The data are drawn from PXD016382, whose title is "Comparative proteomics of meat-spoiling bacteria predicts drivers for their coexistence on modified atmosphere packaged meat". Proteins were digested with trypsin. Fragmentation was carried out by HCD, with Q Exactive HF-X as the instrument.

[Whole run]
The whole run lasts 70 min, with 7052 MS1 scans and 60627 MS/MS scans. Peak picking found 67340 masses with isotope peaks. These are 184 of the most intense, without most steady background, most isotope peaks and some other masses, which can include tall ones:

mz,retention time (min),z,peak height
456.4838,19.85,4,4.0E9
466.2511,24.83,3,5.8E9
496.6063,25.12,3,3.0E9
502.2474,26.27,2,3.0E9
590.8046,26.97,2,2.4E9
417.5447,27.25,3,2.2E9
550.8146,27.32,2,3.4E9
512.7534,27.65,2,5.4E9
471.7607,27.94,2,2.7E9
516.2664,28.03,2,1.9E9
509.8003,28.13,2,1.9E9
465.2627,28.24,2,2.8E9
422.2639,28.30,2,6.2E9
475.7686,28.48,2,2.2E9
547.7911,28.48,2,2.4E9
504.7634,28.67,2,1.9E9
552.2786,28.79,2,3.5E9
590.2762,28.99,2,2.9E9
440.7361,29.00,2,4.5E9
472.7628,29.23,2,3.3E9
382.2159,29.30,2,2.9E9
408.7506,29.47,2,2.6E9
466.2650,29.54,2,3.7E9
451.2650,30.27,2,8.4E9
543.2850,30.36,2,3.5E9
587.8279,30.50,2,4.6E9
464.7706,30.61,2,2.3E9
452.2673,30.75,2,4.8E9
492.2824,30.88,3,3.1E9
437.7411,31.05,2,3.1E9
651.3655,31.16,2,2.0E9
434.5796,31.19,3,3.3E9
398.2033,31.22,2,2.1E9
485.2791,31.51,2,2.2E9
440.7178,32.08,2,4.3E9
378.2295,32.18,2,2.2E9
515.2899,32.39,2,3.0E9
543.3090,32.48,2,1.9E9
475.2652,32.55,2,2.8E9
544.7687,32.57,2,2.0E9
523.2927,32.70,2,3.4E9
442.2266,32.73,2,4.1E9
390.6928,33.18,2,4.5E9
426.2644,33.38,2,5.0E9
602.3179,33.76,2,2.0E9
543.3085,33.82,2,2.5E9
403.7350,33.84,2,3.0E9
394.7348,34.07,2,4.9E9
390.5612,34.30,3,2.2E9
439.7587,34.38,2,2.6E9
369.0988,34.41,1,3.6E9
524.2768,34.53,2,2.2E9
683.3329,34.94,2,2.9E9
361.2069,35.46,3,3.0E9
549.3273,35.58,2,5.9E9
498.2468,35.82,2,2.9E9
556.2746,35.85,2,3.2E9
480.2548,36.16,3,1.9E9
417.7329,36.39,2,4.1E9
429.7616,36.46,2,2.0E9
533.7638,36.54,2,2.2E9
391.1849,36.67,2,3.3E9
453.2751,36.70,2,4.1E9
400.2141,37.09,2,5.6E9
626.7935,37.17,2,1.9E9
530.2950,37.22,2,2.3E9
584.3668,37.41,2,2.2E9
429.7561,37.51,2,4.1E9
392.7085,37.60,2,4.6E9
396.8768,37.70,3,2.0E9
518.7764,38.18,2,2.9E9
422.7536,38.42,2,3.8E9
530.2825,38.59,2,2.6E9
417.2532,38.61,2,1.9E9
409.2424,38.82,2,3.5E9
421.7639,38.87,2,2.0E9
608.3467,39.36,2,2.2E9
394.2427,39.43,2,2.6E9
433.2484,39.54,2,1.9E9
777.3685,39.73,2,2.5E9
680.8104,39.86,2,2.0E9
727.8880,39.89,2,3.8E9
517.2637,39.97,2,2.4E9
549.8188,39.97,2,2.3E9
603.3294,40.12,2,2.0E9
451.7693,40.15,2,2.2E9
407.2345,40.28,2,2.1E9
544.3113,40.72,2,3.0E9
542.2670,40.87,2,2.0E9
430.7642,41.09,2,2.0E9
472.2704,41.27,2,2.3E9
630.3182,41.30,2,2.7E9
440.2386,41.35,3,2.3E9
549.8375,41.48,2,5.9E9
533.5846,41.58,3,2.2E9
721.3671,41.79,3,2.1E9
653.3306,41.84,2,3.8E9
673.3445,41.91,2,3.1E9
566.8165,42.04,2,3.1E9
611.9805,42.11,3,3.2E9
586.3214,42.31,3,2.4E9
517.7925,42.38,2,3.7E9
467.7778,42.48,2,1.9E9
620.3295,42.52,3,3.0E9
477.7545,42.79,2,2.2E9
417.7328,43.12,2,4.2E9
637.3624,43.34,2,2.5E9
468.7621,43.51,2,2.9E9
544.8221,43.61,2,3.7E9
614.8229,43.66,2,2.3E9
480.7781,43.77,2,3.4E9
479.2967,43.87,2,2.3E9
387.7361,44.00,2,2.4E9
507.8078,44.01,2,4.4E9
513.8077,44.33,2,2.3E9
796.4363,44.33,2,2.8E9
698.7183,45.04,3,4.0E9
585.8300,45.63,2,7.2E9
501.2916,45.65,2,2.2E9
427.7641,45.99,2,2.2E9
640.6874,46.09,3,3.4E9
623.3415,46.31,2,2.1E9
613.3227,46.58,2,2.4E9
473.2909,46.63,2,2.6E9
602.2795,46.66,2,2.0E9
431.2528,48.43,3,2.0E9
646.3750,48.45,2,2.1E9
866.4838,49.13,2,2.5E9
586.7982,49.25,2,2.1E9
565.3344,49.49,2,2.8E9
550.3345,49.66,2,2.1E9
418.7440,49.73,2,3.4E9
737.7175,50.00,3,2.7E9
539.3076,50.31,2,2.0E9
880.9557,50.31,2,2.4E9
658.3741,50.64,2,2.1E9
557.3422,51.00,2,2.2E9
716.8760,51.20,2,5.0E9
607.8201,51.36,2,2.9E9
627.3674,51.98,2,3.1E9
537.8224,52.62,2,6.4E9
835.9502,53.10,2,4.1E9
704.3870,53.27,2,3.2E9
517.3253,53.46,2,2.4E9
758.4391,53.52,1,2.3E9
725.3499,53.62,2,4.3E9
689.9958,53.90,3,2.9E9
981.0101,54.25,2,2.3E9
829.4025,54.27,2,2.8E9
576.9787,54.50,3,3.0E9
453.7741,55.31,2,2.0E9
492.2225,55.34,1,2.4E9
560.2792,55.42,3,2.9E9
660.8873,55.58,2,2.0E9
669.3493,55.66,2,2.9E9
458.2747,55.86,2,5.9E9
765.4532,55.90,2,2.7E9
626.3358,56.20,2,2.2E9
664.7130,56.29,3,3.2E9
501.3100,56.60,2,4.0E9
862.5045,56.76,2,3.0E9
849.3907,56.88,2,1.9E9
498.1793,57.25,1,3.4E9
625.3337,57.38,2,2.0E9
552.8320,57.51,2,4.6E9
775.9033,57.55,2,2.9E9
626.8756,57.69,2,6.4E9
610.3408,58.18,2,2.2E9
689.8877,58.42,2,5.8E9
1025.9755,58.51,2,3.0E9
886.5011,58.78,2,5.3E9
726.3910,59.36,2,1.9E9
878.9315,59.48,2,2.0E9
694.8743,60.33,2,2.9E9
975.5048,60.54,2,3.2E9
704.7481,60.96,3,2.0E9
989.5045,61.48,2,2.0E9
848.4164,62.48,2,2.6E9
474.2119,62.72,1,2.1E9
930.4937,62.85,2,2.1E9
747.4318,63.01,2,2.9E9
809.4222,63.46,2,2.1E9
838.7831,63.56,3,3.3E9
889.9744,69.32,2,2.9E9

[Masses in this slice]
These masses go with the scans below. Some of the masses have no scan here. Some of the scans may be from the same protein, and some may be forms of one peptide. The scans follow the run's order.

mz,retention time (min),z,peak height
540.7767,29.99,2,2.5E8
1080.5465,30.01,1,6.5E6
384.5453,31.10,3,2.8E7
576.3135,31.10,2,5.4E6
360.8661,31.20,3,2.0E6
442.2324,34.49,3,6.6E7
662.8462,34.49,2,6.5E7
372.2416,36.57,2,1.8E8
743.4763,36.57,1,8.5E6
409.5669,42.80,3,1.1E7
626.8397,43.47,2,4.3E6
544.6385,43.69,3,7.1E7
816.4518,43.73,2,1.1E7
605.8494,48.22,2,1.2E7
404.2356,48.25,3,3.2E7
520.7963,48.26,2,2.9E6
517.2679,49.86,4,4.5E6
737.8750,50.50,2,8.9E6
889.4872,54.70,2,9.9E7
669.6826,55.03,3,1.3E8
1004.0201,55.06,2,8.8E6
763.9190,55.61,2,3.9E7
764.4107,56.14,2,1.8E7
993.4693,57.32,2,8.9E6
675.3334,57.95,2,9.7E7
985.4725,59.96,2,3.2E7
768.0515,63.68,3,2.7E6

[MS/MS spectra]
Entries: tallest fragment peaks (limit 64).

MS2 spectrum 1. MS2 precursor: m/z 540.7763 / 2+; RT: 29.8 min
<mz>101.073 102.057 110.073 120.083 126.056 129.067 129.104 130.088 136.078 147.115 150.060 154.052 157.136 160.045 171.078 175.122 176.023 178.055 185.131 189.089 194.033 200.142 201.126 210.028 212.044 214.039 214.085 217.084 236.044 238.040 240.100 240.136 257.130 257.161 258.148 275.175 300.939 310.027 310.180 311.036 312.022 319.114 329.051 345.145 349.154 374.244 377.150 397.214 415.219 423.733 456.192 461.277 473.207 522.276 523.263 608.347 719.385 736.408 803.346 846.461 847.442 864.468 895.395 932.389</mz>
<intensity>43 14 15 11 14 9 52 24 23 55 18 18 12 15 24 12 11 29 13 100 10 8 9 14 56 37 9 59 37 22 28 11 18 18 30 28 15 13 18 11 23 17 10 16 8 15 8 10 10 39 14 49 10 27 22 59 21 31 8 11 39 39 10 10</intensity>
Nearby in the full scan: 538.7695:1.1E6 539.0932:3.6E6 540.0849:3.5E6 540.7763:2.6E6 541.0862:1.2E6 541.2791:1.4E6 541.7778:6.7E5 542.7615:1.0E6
Fragment annotation:
147.115: y1 +K
275.175: y2 +Q
374.244: y3 +V
461.277: y4 +S
608.347: y5 +F
736.408: y6 +Q
864.468: y7 +Q
217.084: b2 +SE
345.145: b3 +Q
473.207: b4 +Q
129.104: y1-H2O
130.088: y1-NH3
258.148: y2-NH3
719.385: y6-NH3
846.461: y7-H2O
847.442: y7-NH3
423.733: y7-H2O 2+
189.089: a2
257.130: int QQ
101.073: immonium Q
102.057: immonium E
120.083: immonium F
ID: SEQQFSVQK
Conf.: 0.99
Other contenders: nothing close
Source protein: Methionine--tRNA ligase (metG, A0AB35FXN5)

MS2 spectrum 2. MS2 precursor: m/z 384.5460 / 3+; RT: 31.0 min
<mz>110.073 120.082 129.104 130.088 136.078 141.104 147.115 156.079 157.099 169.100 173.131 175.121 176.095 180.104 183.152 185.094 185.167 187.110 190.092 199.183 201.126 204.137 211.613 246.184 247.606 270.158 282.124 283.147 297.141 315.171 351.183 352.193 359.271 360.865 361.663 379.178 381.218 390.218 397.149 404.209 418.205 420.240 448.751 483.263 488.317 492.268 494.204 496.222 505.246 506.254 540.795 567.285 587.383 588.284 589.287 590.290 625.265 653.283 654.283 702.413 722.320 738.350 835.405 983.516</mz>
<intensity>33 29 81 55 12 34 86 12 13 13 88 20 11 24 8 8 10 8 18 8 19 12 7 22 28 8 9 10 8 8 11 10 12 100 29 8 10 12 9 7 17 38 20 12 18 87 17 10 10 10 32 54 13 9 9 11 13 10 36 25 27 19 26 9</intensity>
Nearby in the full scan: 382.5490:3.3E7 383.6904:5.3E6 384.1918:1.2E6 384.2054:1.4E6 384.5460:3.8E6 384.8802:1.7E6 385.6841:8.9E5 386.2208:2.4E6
Fragment annotation:
147.115: y1 +K
246.184: y2 +V
359.271: y3 +L
488.317: y4 +E
587.383: y5 +V
702.413: y6 +D
420.240: y7 2+ +H
448.751: y8 2+ +G
492.268: y9 2+ +S
540.795: y10 2+ +P
360.865: y10 3+
169.100: b2 +AP
129.104: y1-H2O
130.088: y1-NH3
483.263: y9-H2O 2+
141.104: a2
282.124: int SGH
379.178: int PSGH
397.149: int SGHD
494.204: int PSGHD
110.073: immonium H
ID: APSGHDVELVK
Conf.: 0.99
Other contenders: nothing close
Source protein: Methionine--tRNA ligase (metG, A0AB35FXN5)

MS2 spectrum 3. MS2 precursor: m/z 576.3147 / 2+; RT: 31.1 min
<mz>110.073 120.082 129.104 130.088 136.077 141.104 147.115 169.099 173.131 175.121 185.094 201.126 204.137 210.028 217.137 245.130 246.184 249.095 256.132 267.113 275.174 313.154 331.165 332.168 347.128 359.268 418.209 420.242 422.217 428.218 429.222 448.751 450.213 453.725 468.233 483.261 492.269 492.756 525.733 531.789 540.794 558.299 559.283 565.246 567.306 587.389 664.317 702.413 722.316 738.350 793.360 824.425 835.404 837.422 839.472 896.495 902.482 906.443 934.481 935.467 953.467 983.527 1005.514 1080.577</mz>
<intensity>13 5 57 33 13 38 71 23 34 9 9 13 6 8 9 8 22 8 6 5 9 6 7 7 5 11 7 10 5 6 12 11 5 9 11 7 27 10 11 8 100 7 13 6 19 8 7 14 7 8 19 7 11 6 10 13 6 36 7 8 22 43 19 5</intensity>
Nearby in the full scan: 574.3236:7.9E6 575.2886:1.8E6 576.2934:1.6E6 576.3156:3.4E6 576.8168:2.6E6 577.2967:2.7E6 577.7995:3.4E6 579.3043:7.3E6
Same neutral mass as scan 2, in a different charge state and at about the same time. Shared peaks include that scan's y2, y3, y5, y6, y7 2+, y8 2+, y9 2+ and y10 2+.
Fragment annotation:
147.115: y1 +K
246.184: y2 +V
359.268: y3 +L
587.389: y5 +VE
702.413: y6 +D
839.472: y7 +H
420.242: y7 2+
896.495: y8 +G
448.751: y8 2+
983.527: y9 +S
492.269: y9 2+
1080.577: y10 +P
540.794: y10 2+
169.099: b2 +AP
256.132: b3 +S
313.154: b4 +G
450.213: b5 +H
565.246: b6 +D
664.317: b7 +V
793.360: b8 +E
906.443: b9 +L
453.725: b9 2+
1005.514: b10 +V
129.104: y1-H2O
130.088: y1-NH3
483.261: y9-H2O 2+
531.789: y10-H2O 2+
141.104: a2
422.217: a5
567.306: p-H2O 2+
185.094: int PS
110.073: immonium H
ID: APSGHDVELVK
Conf.: 0.99
Other contenders: nothing close
Source protein: Methionine--tRNA ligase (metG, A0AB35FXN5)

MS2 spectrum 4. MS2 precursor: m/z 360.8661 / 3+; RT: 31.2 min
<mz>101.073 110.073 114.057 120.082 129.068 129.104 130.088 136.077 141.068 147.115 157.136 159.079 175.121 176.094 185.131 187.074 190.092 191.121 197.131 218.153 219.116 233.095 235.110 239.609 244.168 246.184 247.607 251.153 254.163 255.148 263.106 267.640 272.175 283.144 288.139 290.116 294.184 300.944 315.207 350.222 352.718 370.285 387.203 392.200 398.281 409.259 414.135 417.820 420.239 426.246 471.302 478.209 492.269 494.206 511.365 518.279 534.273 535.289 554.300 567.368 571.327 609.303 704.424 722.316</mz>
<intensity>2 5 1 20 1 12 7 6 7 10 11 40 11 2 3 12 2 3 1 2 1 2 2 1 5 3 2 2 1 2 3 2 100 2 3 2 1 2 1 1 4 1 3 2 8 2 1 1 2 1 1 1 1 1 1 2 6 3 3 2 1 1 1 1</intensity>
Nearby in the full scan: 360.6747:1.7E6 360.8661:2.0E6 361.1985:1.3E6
Compared with scan 3, this peptide measures about 71.04 Da lighter. Recurring here: that scan's y1, y2, y7 2+ and y9 2+. Moved by the same mass: that scan's b6 to 494.206 (b5 here), b8 to 722.316 (b7 here).
Fragment annotation:
147.115: y1 +K
246.184: y2 +V
420.239: y7 2+
492.269: y9 2+ +SG
190.092: b4 2+
494.206: b5 +D
247.607: b5 2+
722.316: b7 +VE
129.104: y1-H2O
130.088: y1-NH3
288.139: b6-H2O 2+
110.073: immonium H
ID: PSGHDVELVK
Conf.: 0.90
Other contenders: nothing close
Source protein: Methionine--tRNA ligase (metG, A0AB35FXN5)

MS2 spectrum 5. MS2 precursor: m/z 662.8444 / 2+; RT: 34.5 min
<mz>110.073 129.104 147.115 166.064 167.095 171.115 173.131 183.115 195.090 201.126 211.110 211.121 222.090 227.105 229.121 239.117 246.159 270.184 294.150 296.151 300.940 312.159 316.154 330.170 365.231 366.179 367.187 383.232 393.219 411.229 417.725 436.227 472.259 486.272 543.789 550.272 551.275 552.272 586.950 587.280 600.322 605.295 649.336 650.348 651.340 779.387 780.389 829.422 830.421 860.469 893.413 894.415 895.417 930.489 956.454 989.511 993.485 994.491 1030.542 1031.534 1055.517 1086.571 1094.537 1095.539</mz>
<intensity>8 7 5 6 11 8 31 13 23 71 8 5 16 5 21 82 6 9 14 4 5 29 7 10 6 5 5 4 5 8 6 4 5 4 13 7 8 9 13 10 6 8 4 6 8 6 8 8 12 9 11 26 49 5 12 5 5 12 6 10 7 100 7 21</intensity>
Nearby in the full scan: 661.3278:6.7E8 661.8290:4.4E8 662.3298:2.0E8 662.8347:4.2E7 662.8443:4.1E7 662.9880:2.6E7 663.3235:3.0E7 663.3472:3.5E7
Fragment annotation:
246.159: y2 +AR
472.259: y4 +PE
600.322: y5 +Q
860.469: y7 +FI
989.511: y8 +E
1086.571: y9 +P
543.789: y9 2+
239.117: b2 +TH
211.121: a2
110.073: immonium H
ID: THPEFIQPEAR
Conf.: 0.99
Other contenders: nothing close
Source protein: Methionine--tRNA ligase (metG, A0AB35FXN5)
Likely interfering peptide: EVTVDEVNAAM(ox)K (2+, m/z 661.33): y1 147.115, b2 229.121, y2 294.150, b3 330.170, y4 436.227, y5 550.272, y8 893.413

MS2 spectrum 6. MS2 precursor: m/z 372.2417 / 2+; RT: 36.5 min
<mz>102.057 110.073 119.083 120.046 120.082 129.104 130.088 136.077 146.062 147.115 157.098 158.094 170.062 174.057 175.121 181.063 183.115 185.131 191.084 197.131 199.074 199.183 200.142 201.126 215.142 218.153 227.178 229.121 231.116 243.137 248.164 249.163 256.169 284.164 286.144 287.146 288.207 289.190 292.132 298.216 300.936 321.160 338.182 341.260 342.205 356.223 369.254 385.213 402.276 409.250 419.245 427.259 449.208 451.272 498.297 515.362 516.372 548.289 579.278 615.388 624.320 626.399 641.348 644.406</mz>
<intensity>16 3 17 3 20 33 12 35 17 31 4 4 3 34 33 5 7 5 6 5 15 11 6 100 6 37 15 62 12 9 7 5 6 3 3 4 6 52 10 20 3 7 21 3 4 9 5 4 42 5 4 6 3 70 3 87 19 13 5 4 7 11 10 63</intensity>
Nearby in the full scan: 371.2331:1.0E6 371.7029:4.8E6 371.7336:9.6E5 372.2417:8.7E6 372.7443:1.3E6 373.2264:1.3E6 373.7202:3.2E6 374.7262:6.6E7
Fragment annotation:
147.115: y1 +K
218.153: y2 +A
289.190: y3 +A
402.276: y4 +L
515.362: y5 +I
644.406: y6 +E
229.121: b2 +VE
342.205: b3 +I
129.104: y1-H2O
130.088: y1-NH3
200.142: y2-H2O
626.399: y6-H2O
201.126: a2
185.131: int LA
199.183: int IL-CO
215.142: int EI-CO
227.178: int IL
243.137: int EI
256.169: int LAA
298.216: int ILA
356.223: int EIL
369.254: int ILAA
427.259: int EILA
102.057: immonium E
ID: VEILAAK
Conf.: 0.95
Other contenders: nothing close
Source protein: a variant or close relative of Methionine--tRNA ligase (metG, A0AB35FXN5)

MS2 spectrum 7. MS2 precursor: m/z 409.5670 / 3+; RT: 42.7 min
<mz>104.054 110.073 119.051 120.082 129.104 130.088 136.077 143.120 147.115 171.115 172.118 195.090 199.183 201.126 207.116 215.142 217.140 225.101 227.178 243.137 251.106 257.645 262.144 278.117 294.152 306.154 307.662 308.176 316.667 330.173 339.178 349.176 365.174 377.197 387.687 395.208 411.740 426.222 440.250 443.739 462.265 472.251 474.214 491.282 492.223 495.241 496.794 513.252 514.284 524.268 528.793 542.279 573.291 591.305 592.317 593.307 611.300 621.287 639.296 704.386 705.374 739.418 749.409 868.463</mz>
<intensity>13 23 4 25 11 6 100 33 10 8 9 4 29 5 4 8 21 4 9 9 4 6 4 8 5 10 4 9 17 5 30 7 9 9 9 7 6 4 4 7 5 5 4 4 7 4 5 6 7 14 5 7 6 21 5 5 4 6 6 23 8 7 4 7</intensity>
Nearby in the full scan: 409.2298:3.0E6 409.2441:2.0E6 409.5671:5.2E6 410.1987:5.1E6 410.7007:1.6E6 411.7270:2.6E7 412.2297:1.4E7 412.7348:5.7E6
Fragment annotation:
147.115: y1 +K
294.152: y2 +M(ox)
749.409: y6
443.739: y7 2+ +H
472.251: y8 2+ +G
528.793: y9 2+ +I
171.115: b2 +AV
129.104: y1-H2O
130.088: y1-NH3
411.740: y7-CH4SO 2+
440.250: y8-CH4SO 2+
496.794: y9-CH4SO 2+
143.120: a2
104.054: immonium M
110.073: immonium H
ID: AVIGHGWLVM(ox)K
Conf.: 0.99
Other contenders: nothing close
Source protein: Methionine--tRNA ligase (metG, A0AB35FXN5)

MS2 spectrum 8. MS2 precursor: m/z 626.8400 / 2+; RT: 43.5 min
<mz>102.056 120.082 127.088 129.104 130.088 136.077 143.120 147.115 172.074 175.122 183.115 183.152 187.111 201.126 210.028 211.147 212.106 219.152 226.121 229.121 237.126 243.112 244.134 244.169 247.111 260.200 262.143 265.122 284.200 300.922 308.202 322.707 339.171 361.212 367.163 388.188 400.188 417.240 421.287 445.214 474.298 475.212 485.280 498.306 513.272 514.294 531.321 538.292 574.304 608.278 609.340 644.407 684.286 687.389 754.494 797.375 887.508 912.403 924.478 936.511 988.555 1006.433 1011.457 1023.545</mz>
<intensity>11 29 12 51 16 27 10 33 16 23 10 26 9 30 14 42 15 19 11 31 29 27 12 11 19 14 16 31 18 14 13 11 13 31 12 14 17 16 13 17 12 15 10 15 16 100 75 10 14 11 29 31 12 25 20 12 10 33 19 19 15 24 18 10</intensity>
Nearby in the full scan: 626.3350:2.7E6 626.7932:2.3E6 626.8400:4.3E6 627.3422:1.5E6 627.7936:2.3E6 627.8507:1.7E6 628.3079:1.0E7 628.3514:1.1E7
Fragment annotation:
175.122: y1 +R
574.304: y6
687.389: y7 +L
887.508: y9 +TV
988.555: y10 +T
265.122: b2 +TY
247.111: b2-H2O
237.126: a2
136.077: immonium Y
ID: TYTTVLADAAAR
Conf.: 0.80
Other contenders: nothing close
Source protein: Methionine--tRNA ligase (metG, A0AB35FXN5), if the peptide is right

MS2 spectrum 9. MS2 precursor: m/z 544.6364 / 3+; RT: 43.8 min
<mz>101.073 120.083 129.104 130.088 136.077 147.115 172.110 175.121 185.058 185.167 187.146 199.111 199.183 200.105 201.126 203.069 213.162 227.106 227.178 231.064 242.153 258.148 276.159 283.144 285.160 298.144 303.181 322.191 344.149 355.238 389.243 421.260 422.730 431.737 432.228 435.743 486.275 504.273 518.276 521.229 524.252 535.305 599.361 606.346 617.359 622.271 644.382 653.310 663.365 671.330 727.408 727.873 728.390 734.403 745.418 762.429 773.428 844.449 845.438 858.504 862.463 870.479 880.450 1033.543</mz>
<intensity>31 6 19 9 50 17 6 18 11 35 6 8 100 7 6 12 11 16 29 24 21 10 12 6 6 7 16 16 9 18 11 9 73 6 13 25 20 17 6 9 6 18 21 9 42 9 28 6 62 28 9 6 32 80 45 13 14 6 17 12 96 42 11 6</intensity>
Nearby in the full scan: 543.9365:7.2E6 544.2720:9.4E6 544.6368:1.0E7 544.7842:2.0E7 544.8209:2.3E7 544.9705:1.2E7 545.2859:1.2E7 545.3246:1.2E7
Fragment annotation:
175.121: y1 +R
303.181: y2 +Q
432.228: y3 +E
644.382: y5 +VL
773.428: y6 +E
870.479: y7 +P
435.743: y7 2+
1033.543: y8 +Y
486.275: b5
599.361: b6 +I
762.429: b7 +Y
199.111: b2-NH3
101.073: immonium Q
136.077: immonium Y
ID: SKGNVIYPEVLEQR
Conf.: 0.99
Other contenders: nothing close
Source protein: Methionine--tRNA ligase (metG, A0AB35FXN5)
Likely interfering peptide: DDIQIDIEK (2+, m/z 544.78): y1 147.115, b2 231.064, y2 276.159, b3 344.149, y3 389.243, y4 504.273, y5 617.359, y6 745.418, y7 858.504

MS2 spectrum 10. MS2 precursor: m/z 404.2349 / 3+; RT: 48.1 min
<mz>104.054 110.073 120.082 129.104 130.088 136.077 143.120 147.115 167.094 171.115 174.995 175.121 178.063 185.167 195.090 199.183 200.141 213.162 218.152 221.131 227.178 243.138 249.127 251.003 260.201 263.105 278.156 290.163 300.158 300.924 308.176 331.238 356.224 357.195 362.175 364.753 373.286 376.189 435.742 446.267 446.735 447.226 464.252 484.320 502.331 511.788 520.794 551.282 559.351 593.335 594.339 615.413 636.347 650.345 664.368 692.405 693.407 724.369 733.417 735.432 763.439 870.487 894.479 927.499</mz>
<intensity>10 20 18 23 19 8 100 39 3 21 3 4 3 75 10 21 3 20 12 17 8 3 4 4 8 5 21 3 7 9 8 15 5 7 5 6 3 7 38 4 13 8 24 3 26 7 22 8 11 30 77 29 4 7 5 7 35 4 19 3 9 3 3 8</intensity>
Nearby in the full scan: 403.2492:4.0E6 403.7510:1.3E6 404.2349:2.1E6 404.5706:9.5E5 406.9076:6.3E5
Compared with scan 7, the neutral mass is about 16.00 Da lighter. Shared peaks include that scan's b2 and y1. Moved by the same mass, divided by the ion's charge: that scan's y2 to 278.156, y6 to 733.417, y7 2+ to 435.742, y8 2+ to 464.252, y9 2+ to 520.794.
Fragment annotation:
147.115: y1 +K
278.156: y2 +M
733.417: y6
435.742: y7 2+ +H
927.499: y8 +G
464.252: y8 2+
520.794: y9 2+ +I
171.115: b2 +AV
129.104: y1-H2O
130.088: y1-NH3
143.120: a2
308.176: int IGH
357.195: int GWL
104.054: immonium M
110.073: immonium H
ID: AVIGHGWLVMK
Conf.: 0.99
Other contenders: nothing close
Source protein: Methionine--tRNA ligase (metG, A0AB35FXN5)

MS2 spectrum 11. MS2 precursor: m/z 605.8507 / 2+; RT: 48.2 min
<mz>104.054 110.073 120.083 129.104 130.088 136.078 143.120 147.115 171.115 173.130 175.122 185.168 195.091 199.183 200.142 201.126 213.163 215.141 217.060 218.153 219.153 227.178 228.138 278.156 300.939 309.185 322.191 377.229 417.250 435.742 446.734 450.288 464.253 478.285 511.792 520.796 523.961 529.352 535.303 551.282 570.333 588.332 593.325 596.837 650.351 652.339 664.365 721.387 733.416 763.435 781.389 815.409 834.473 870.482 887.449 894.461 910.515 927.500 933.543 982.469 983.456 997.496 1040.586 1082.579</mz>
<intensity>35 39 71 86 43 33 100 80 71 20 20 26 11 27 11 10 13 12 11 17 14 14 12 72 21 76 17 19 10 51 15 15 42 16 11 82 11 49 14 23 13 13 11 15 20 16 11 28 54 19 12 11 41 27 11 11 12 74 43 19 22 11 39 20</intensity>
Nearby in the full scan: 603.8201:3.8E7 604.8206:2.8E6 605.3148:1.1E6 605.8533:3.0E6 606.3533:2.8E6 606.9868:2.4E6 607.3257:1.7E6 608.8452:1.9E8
The same neutral mass as scan 10, at another charge and at about the same time. Shared peaks include that scan's b2, y1, y2, y6, y7 2+, y8, y8 2+ and y9 2+.
Fragment annotation:
147.115: y1 +K
278.156: y2 +M
377.229: y3 +V
733.416: y6 +GWL
870.482: y7 +H
435.742: y7 2+
927.500: y8 +G
464.253: y8 2+
1040.586: y9 +I
520.796: y9 2+
570.333: y10 2+ +V
171.115: b2 +AV
478.285: b5 +IGH
535.303: b6 +G
721.387: b7 +W
834.473: b8 +L
933.543: b9 +V
129.104: y1-H2O
130.088: y1-NH3
143.120: a2
450.288: a5
185.168: int VI-CO
195.091: int GH
213.163: int VI
104.054: immonium M
110.073: immonium H
ID: AVIGHGWLVMK
Conf.: 0.99
Other contenders: nothing close
Source protein: Methionine--tRNA ligase (metG, A0AB35FXN5)

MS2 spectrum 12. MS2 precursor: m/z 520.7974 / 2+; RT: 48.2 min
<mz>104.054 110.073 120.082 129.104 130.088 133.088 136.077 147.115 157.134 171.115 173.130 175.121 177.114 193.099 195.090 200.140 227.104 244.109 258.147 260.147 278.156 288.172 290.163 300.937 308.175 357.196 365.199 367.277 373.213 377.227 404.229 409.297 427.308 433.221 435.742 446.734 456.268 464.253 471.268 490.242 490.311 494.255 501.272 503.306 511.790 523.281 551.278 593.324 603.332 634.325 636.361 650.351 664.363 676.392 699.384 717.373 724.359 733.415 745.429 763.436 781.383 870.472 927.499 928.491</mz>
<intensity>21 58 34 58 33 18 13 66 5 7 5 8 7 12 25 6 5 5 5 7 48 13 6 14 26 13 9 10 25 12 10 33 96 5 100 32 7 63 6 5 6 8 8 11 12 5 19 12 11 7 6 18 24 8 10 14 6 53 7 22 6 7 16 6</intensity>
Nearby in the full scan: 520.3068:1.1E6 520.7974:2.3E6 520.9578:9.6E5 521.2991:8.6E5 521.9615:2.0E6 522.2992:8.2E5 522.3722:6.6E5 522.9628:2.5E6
Compared with scan 10, this peptide measures about 170.10 Da lighter. The two peak together, so the shorter may have broken off the longer in the ion source. Shared peaks include scan 10's y1, y2, y6, y7 2+, y8 and y8 2+.
Fragment annotation:
147.115: y1 +K
278.156: y2 +M
377.227: y3 +V
490.311: y4 +L
676.392: y5 +W
733.415: y6 +G
870.472: y7 +H
435.742: y7 2+
927.499: y8 +G
464.253: y8 2+
171.115: b2 +IG
308.175: b3 +H
365.199: b4 +G
551.278: b5 +W
664.363: b6 +L
763.436: b7 +V
129.104: y1-H2O
130.088: y1-NH3
260.147: y2-H2O
290.163: b3-H2O
745.429: b7-H2O
373.213: b7-H2O 2+
523.281: a5
511.790: p-H2O 2+
195.090: int GH
244.109: int GW
357.196: int GWL
456.268: int GWLV
494.255: int HGWL
104.054: immonium M
110.073: immonium H
ID: IGHGWLVMK
Conf.: 0.99
Other contenders: nothing close
Source protein: Methionine--tRNA ligase (metG, A0AB35FXN5)

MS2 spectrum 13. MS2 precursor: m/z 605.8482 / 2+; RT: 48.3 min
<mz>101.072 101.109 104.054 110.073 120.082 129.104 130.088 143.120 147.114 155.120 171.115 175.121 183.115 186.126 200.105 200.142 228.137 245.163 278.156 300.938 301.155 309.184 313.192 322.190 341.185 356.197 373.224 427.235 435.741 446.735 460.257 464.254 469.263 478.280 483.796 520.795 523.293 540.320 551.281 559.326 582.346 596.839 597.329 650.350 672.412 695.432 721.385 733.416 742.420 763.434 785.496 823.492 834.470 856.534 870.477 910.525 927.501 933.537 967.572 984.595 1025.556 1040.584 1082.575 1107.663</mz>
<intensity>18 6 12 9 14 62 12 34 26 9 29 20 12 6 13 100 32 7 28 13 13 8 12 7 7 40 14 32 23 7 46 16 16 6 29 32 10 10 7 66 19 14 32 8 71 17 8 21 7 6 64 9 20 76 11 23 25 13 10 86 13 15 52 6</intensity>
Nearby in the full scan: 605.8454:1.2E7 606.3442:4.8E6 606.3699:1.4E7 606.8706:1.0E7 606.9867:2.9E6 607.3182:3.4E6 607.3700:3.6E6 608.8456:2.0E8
The same neutral mass as scan 10, at another charge and at about the same time. Shared peaks include scan 10's b2, y1, y2, y6, y7 2+, y8, y8 2+ and y9 2+.
Fragment annotation:
147.114: y1 +K
278.156: y2 +M
733.416: y6
870.477: y7 +H
435.741: y7 2+
927.501: y8 +G
464.254: y8 2+
1040.584: y9 +I
520.795: y9 2+
171.115: b2 +AV
478.280: b5 +IGH
721.385: b7 +GW
834.470: b8 +L
933.537: b9 +V
129.104: y1-H2O
130.088: y1-NH3
143.120: a2
596.839: p-H2O 2+
597.329: p-NH3 2+
101.109: immonium K
104.054: immonium M
110.073: immonium H
ID: AVIGHGWLVMK
Conf.: 0.99
Other contenders: nothing close
Source protein: Methionine--tRNA ligase (metG, A0AB35FXN5)
Likely interfering peptide: NIQALIVSPTR (2+, m/z 606.37): y1 175.121, b2 228.137, b3 356.197, y3 373.224, b4 427.235, y4 460.257, b5 540.320, y5 559.326, y6 672.412, y7 785.496, y8 856.534, y9 984.595

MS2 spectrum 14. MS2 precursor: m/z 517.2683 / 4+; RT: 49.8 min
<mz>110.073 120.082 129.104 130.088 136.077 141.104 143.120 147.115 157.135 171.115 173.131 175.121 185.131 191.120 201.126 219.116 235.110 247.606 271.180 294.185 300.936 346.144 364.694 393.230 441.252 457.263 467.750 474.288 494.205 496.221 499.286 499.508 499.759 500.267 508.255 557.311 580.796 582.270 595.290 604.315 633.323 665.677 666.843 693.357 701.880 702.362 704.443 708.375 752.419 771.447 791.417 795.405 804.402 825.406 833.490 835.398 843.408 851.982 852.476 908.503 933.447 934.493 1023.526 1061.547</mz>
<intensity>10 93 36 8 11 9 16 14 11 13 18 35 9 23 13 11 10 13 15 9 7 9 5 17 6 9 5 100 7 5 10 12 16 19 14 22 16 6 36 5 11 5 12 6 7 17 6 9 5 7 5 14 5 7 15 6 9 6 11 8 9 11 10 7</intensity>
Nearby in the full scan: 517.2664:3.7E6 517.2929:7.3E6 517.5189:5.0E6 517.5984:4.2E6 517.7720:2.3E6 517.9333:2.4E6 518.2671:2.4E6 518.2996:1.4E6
Fragment annotation:
147.115: y1 +K
294.185: y2 +F
441.252: y3 +F
604.315: y4 +Y
804.402: y6 +EA
933.447: y7 +E
1061.547: y8 +K
701.880: y11 2+ +ELV
633.323: y16 3+
665.677: y17 3+ +P
499.508: y17 4+
129.104: y1-H2O
130.088: y1-NH3
693.357: y11-NH3 2+
141.104: a2
494.205: int PSGHD
110.073: immonium H
120.082: immonium F
136.077: immonium Y
499.759: y17 4+ isotope
ID: APSGHDVELVKEEAYFFK
Conf.: 0.99
Other contenders: nothing close
Source protein: Methionine--tRNA ligase (metG, A0AB35FXN5)

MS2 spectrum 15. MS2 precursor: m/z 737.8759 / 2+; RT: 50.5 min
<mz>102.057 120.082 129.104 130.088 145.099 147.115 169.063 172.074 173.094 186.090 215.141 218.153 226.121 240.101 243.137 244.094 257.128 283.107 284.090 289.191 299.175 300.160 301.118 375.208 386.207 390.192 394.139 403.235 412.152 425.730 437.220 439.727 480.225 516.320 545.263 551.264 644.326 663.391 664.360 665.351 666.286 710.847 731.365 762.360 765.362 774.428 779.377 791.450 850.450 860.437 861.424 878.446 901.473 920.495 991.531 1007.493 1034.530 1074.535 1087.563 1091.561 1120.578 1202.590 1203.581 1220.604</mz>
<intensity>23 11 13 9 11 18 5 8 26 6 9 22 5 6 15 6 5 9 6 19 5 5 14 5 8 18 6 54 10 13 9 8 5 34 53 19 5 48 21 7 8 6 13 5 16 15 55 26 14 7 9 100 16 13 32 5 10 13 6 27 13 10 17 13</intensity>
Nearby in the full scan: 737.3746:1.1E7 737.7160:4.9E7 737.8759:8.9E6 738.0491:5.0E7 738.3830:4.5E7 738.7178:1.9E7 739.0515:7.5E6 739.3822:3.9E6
Fragment annotation:
147.115: y1 +K
545.263: y5
644.326: y6 +V
731.365: y7 +S
901.473: y9 +GI
1087.563: y10 +W
1202.590: y11 +D
173.094: b2 +TA
129.104: y1-H2O
130.088: y1-NH3
145.099: a2
102.057: immonium E
ID: TAVDWGISVPGDEK picked at isotope +1
Conf.: 0.99
Other contenders: nothing close
Source protein: Methionine--tRNA ligase (metG, A0AB35FXN5)

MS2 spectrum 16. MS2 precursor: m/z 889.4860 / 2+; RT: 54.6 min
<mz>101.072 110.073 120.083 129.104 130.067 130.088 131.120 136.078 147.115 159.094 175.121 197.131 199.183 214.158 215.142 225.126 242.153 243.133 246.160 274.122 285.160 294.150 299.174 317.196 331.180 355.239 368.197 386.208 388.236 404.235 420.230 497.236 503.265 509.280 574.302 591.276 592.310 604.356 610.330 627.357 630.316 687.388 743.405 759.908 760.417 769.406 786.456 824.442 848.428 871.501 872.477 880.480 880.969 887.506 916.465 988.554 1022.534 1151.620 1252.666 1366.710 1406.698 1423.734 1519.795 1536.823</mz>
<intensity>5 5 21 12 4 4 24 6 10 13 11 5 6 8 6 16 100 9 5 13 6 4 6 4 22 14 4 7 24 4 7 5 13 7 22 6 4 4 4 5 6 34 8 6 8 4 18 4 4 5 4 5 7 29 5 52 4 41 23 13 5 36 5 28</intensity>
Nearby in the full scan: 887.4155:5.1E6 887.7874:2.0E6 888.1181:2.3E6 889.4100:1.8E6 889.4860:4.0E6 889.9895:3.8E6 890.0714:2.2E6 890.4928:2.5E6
Fragment annotation:
175.121: y1 +R
246.160: y2 +A
317.196: y3 +A
388.236: y4 +A
503.265: y5 +D
574.302: y6 +A
687.388: y7 +L
786.456: y8 +V
887.506: y9 +T
988.554: y10 +T
1151.620: y11 +Y
1252.666: y12 +T
1366.710: y13 +N
1423.734: y14 +G
1536.823: y15 +L
242.153: b2 +LQ
355.239: b3 +L
627.357: b6 +GNT
1406.698: y14-NH3
1519.795: y15-NH3
759.908: y15-H2O 2+
225.126: b2-NH3
509.280: b5-NH3
610.330: b6-NH3
214.158: a2
880.480: p-H2O 2+
880.969: p-NH3 2+
285.160: int LGN
299.174: int QLG
386.208: int LGNT
101.072: immonium Q
136.078: immonium Y
ID: LQLGNTYTTVLADAAAR
Conf.: 0.99
Other contenders: nothing close
Source protein: Methionine--tRNA ligase (metG, A0AB35FXN5)

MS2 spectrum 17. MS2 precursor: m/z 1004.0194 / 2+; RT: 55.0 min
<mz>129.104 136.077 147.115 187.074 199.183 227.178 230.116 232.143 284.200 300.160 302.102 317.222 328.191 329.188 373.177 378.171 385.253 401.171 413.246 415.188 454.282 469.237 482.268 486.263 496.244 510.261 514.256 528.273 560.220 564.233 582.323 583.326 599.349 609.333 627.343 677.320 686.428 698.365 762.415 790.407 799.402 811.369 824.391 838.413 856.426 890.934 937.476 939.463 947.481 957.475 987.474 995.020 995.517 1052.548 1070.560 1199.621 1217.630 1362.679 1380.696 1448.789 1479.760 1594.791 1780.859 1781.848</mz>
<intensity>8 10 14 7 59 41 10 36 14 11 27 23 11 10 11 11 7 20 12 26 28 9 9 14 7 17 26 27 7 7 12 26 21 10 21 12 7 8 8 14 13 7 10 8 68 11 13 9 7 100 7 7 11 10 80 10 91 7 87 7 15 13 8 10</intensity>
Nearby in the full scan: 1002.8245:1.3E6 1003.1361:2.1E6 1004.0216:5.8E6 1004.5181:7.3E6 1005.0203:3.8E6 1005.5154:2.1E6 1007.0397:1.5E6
Fragment annotation:
147.115: y1 +K
317.222: y3 +GL
454.282: y4 +H
583.326: y5 +E
799.402: y7 +TD
856.426: y8 +G
957.475: y9 +T
1070.560: y10 +L
1217.630: y11 +F
1380.696: y12 +Y
1479.760: y13 +V
1594.791: y14 +D
1780.859: y16 +GE
890.934: y16 2+
947.481: y17 2+ +L
227.178: b2 +LL
284.200: b3 +G
413.246: b4 +E
528.273: b5 +D
627.343: b6 +V
790.407: b7 +Y
937.476: b8 +F
129.104: y1-H2O
838.413: y8-H2O
939.463: y9-H2O
1052.548: y10-H2O
1199.621: y11-H2O
1362.679: y12-H2O
510.261: b5-H2O
609.333: b6-H2O
199.183: a2
599.349: a6
762.415: a7
995.020: p-H2O 2+
187.074: int GE
300.160: int LGE
302.102: int GED
378.171: int DVY
401.171: int GEDV
415.188: int LGED
136.077: immonium Y
995.517: p-H2O 2+ isotope
1781.848: y16 isotope
ID: LLGEDVYFLTGTDEHGLK
Conf.: 0.99
Other contenders: nothing close
Source protein: Methionine--tRNA ligase (metG, A0AB35FXN5)

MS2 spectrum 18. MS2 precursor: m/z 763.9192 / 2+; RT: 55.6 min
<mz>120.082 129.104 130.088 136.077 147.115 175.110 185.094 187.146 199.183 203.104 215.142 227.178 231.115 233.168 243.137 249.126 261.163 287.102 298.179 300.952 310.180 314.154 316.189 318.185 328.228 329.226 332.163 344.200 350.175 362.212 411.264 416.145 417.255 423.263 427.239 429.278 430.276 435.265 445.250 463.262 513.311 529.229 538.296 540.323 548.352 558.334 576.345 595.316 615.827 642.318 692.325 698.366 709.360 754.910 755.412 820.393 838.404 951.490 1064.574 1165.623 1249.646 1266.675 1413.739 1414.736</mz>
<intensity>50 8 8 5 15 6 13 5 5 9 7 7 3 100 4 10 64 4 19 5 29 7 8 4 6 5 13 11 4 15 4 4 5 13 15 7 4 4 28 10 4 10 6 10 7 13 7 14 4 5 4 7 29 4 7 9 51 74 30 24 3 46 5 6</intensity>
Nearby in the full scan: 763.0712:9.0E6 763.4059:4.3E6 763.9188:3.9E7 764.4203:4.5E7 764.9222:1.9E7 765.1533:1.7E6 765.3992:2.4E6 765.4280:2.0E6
Fragment annotation:
147.115: y1 +K
310.180: y2 +Y
423.263: y3 +I
538.296: y4 +D
595.316: y5 +G
709.360: y6 +N
838.404: y7 +E
951.490: y8 +L
1064.574: y9 +L
1165.623: y10 +T
1266.675: y11 +T
1413.739: y12 +F
261.163: b2 +IF
362.212: b3 +T
463.262: b4 +T
576.345: b5 +L
129.104: y1-H2O
130.088: y1-NH3
820.393: y7-H2O
1249.646: y11-NH3
698.366: y12-H2O 2+
344.200: b3-H2O
445.250: b4-H2O
558.334: b5-H2O
233.168: a2
435.265: a4
548.352: a5
754.910: p-H2O 2+
755.412: p-NH3 2+
175.110: int TT-CO
185.094: int TT-H2O
187.146: int TL-CO
199.183: int LL-CO
203.104: int TT
215.142: int TL
227.178: int LL
231.115: int FT-H2O
243.137: int LE
249.126: int FT
287.102: int NGD
298.179: int TTL-H2O
316.189: int TTL
328.228: int TLL
332.163: int FTT-H2O
350.175: int FTT
416.145: int ENGD
429.278: int TTLL
120.082: immonium F
136.077: immonium Y
1414.736: y12 isotope
ID: IFTTLLENGDIYK
Conf.: 0.99
Other contenders: nothing close
Source protein: Methionine--tRNA ligase (metG, A0AB35FXN5)

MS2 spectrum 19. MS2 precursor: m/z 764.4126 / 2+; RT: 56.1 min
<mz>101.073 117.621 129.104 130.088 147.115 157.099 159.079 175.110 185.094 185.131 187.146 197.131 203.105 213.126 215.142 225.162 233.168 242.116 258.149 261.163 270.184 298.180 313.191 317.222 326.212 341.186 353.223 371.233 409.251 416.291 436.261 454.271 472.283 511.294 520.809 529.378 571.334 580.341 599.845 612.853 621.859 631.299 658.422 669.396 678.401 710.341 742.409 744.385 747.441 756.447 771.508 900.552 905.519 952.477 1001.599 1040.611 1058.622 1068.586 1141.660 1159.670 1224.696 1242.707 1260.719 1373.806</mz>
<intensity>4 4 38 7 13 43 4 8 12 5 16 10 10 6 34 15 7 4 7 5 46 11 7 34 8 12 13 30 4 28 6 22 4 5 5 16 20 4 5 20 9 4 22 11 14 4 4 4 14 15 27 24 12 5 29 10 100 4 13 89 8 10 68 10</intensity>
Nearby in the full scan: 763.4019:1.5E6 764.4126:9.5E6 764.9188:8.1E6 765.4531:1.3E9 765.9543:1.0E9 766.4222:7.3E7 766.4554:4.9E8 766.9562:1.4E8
Fragment annotation: nothing assigned
ID: unknown

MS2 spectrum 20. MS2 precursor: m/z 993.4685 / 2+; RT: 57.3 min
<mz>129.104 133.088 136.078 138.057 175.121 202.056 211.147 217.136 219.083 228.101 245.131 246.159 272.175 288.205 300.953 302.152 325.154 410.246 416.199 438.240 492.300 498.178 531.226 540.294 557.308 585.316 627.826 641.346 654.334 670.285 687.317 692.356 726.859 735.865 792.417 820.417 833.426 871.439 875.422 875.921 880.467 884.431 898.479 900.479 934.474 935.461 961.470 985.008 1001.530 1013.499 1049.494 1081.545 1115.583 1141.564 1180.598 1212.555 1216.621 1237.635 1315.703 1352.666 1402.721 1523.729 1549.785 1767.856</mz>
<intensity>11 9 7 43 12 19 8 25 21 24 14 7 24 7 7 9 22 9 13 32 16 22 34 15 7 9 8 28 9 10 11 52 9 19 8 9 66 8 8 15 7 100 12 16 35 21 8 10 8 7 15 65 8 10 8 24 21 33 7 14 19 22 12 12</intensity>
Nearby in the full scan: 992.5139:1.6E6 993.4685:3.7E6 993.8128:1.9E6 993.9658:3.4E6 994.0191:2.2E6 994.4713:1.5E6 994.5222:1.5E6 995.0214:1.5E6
Fragment annotation:
175.121: y1 +R
246.159: y2 +A
492.300: y4 +FV
833.426: y7 +PED
934.474: y8 +T
1081.545: y9 +F
1237.635: y11 +GV
1352.666: y12 +D
1523.729: y14 +GN
1767.856: y16 +PF
884.431: y16 2+
219.083: b2 +AM(ox)
875.422: y16-H2O 2+
875.921: y16-NH3 2+
961.470: p-CH4SO 2+
302.152: int PFG
416.199: int PFGN
531.226: int PFGND
ID: AM(ox)PFGNDGVFTPEDFVAR
Conf.: 0.99
Other contenders: nothing close
Source protein: Methionine--tRNA ligase (metG, A0AB35FXN5)

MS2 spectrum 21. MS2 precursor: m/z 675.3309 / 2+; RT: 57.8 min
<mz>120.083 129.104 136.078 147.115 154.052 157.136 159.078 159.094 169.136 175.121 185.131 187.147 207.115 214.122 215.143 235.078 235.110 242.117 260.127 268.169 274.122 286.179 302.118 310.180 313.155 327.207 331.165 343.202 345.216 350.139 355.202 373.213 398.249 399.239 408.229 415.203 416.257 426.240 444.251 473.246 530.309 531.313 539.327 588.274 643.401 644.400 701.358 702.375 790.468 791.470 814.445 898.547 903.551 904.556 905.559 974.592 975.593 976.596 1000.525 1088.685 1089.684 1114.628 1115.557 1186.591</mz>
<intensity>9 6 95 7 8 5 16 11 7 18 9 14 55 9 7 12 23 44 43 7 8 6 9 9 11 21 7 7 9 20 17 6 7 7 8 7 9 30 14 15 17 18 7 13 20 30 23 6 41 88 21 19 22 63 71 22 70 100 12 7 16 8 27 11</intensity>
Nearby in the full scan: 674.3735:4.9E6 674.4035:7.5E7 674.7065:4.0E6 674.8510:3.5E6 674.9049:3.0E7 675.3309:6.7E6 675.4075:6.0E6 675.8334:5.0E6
Fragment annotation:
147.115: y1 +K
310.180: y2 +Y
473.246: y3 +Y
588.274: y4 +D
701.358: y5 +L
814.445: y6 +L
1000.525: y7 +W
1115.557: y8 +D
1186.591: y9 +A
235.110: b2 +YA
350.139: b3 +D
129.104: y1-H2O
207.115: a2
415.203: int DWL
136.078: immonium Y
159.094: immonium W
ID: YADWLLDYYK
Conf.: 0.99
Other contenders: nothing close
Source protein: Methionine--tRNA ligase (metG, A0AB35FXN5)
Likely interfering peptide: TGTIAIFINQIR (2+, m/z 673.90): b2 159.078, y1 175.121, b3 260.127, b4 373.213, b5 444.251, y4 530.309, y5 643.401, y6 790.468, y7 903.551, y8 974.592

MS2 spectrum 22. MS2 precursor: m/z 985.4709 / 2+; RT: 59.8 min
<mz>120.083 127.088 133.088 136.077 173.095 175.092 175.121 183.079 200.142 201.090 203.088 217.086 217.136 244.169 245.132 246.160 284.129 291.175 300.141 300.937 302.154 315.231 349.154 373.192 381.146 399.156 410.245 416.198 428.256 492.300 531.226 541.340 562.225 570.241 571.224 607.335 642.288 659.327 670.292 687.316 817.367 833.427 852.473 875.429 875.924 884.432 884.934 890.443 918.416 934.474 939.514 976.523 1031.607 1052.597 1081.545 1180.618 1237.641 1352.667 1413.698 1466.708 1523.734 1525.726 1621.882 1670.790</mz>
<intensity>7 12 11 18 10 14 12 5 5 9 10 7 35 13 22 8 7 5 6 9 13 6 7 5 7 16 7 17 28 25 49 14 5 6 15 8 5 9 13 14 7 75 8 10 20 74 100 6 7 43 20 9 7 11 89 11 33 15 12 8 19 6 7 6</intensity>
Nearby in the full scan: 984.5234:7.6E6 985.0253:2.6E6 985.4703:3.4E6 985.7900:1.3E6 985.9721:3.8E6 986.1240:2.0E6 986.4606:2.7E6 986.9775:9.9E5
Relative to scan 20, this peptide measures about 16.00 Da lighter. Recurring here: scan 20's y4, y7, y8, y9, y11, y12, y14 and y16 2+. Shifted by that mass: that scan's b2 to 203.088.
Fragment annotation:
175.121: y1 +R
246.160: y2 +A
492.300: y4 +FV
833.427: y7 +PED
934.474: y8 +T
1081.545: y9 +F
1180.618: y10 +V
1237.641: y11 +G
1352.667: y12 +D
1466.708: y13 +N
1523.734: y14 +G
1670.790: y15 +F
884.432: y16 2+ +P
203.088: b2 +AM
300.141: b3 +P
875.429: y16-H2O 2+
875.924: y16-NH3 2+
175.092: a2
217.136: int PF-CO
245.132: int PF
302.154: int PFG
416.198: int PFGN
531.226: int PFGND
120.083: immonium F
884.934: y16 2+ isotope
ID: AMPFGNDGVFTPEDFVAR
Conf.: 0.99
Other contenders: nothing close
Source protein: Methionine--tRNA ligase (metG, A0AB35FXN5)

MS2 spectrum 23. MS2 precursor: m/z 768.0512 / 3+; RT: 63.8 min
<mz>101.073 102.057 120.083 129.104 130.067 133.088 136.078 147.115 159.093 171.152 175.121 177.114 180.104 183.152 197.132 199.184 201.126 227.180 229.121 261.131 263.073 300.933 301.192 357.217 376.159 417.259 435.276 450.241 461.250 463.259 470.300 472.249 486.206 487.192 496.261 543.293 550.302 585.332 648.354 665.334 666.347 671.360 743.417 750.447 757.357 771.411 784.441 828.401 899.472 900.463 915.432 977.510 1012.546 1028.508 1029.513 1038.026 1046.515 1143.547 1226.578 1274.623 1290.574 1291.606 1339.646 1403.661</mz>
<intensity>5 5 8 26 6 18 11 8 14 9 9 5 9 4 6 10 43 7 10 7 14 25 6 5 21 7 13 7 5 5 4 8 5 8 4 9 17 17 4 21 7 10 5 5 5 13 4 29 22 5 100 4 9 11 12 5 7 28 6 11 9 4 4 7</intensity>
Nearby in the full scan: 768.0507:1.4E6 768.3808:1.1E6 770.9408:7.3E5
Fragment annotation:
175.121: y1 +R
435.276: y3 +FI
550.302: y4 +D
665.334: y5 +D
828.401: y6 +Y
915.432: y7 +S
1028.508: y8 +I
1143.547: y9 +D
1290.574: y10 +M(ox)
1403.661: y11 +L
229.121: b2 +DI
357.217: b3 +K
472.249: b4 +D
585.332: b5 +L
771.411: b6 +W
899.472: b7 +Q
450.241: b7 2+
1012.546: b8 +L
1274.623: b10 +M(ox)D
1226.578: y10-CH4SO
757.357: y12-H2O 2+
201.126: a2
743.417: a6
261.131: int LM(ox)
263.073: int M(ox)D
376.159: int LM(ox)D
470.300: int IKDL
101.073: immonium Q
120.083: immonium F
136.078: immonium Y
159.093: immonium W
1029.513: y8 isotope
ID: DIKDLWQLM(ox)DISYDDFIR
Conf.: 0.99
Other contenders: nothing close
Source protein: Methionine--tRNA ligase (metG, A0AB35FXN5)

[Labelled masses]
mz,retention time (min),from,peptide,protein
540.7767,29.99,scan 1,SEQQFSVQK,metG
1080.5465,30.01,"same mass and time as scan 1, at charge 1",SEQQFSVQK,metG
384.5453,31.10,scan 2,APSGHDVELVK,metG
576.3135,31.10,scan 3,APSGHDVELVK,metG
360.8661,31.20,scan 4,PSGHDVELVK,metG
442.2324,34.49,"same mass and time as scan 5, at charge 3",THPEFIQPEAR,metG
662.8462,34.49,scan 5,THPEFIQPEAR,metG
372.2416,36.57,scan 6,VEILAAK,a variant or close relative of metG
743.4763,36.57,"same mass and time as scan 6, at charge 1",VEILAAK,a variant or close relative of metG
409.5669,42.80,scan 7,AVIGHGWLVM(ox)K,metG
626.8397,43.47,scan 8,TYTTVLADAAAR (uncertain),"metG, if the peptide is right"
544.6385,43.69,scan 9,SKGNVIYPEVLEQR,metG
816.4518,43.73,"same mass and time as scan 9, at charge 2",SKGNVIYPEVLEQR,metG
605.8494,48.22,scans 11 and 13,AVIGHGWLVMK,metG
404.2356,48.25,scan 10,AVIGHGWLVMK,metG
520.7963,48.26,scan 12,IGHGWLVMK,metG
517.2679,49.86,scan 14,APSGHDVELVKEEAYFFK,metG
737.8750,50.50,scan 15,TAVDWGISVPGDEK picked at isotope +1,metG
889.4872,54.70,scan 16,LQLGNTYTTVLADAAAR,metG
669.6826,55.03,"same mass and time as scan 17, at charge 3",LLGEDVYFLTGTDEHGLK,metG
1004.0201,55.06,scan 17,LLGEDVYFLTGTDEHGLK,metG
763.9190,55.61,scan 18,IFTTLLENGDIYK,metG
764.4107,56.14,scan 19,unassigned,-
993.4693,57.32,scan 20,AM(ox)PFGNDGVFTPEDFVAR,metG
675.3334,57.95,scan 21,YADWLLDYYK,metG
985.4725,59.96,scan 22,AMPFGNDGVFTPEDFVAR,metG
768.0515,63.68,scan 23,DIKDLWQLM(ox)DISYDDFIR,metG

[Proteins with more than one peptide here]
- Scans 1, 2, 3, 4, 5, 6, 7, 9, 10, 11, 12, 13, 14, 15, 16, 17, 18, 20, 21, 22 and 23: 16 peptides of Methionine--tRNA ligase (metG, A0AB35FXN5) or of its close relatives. Scan 8 may belong here too.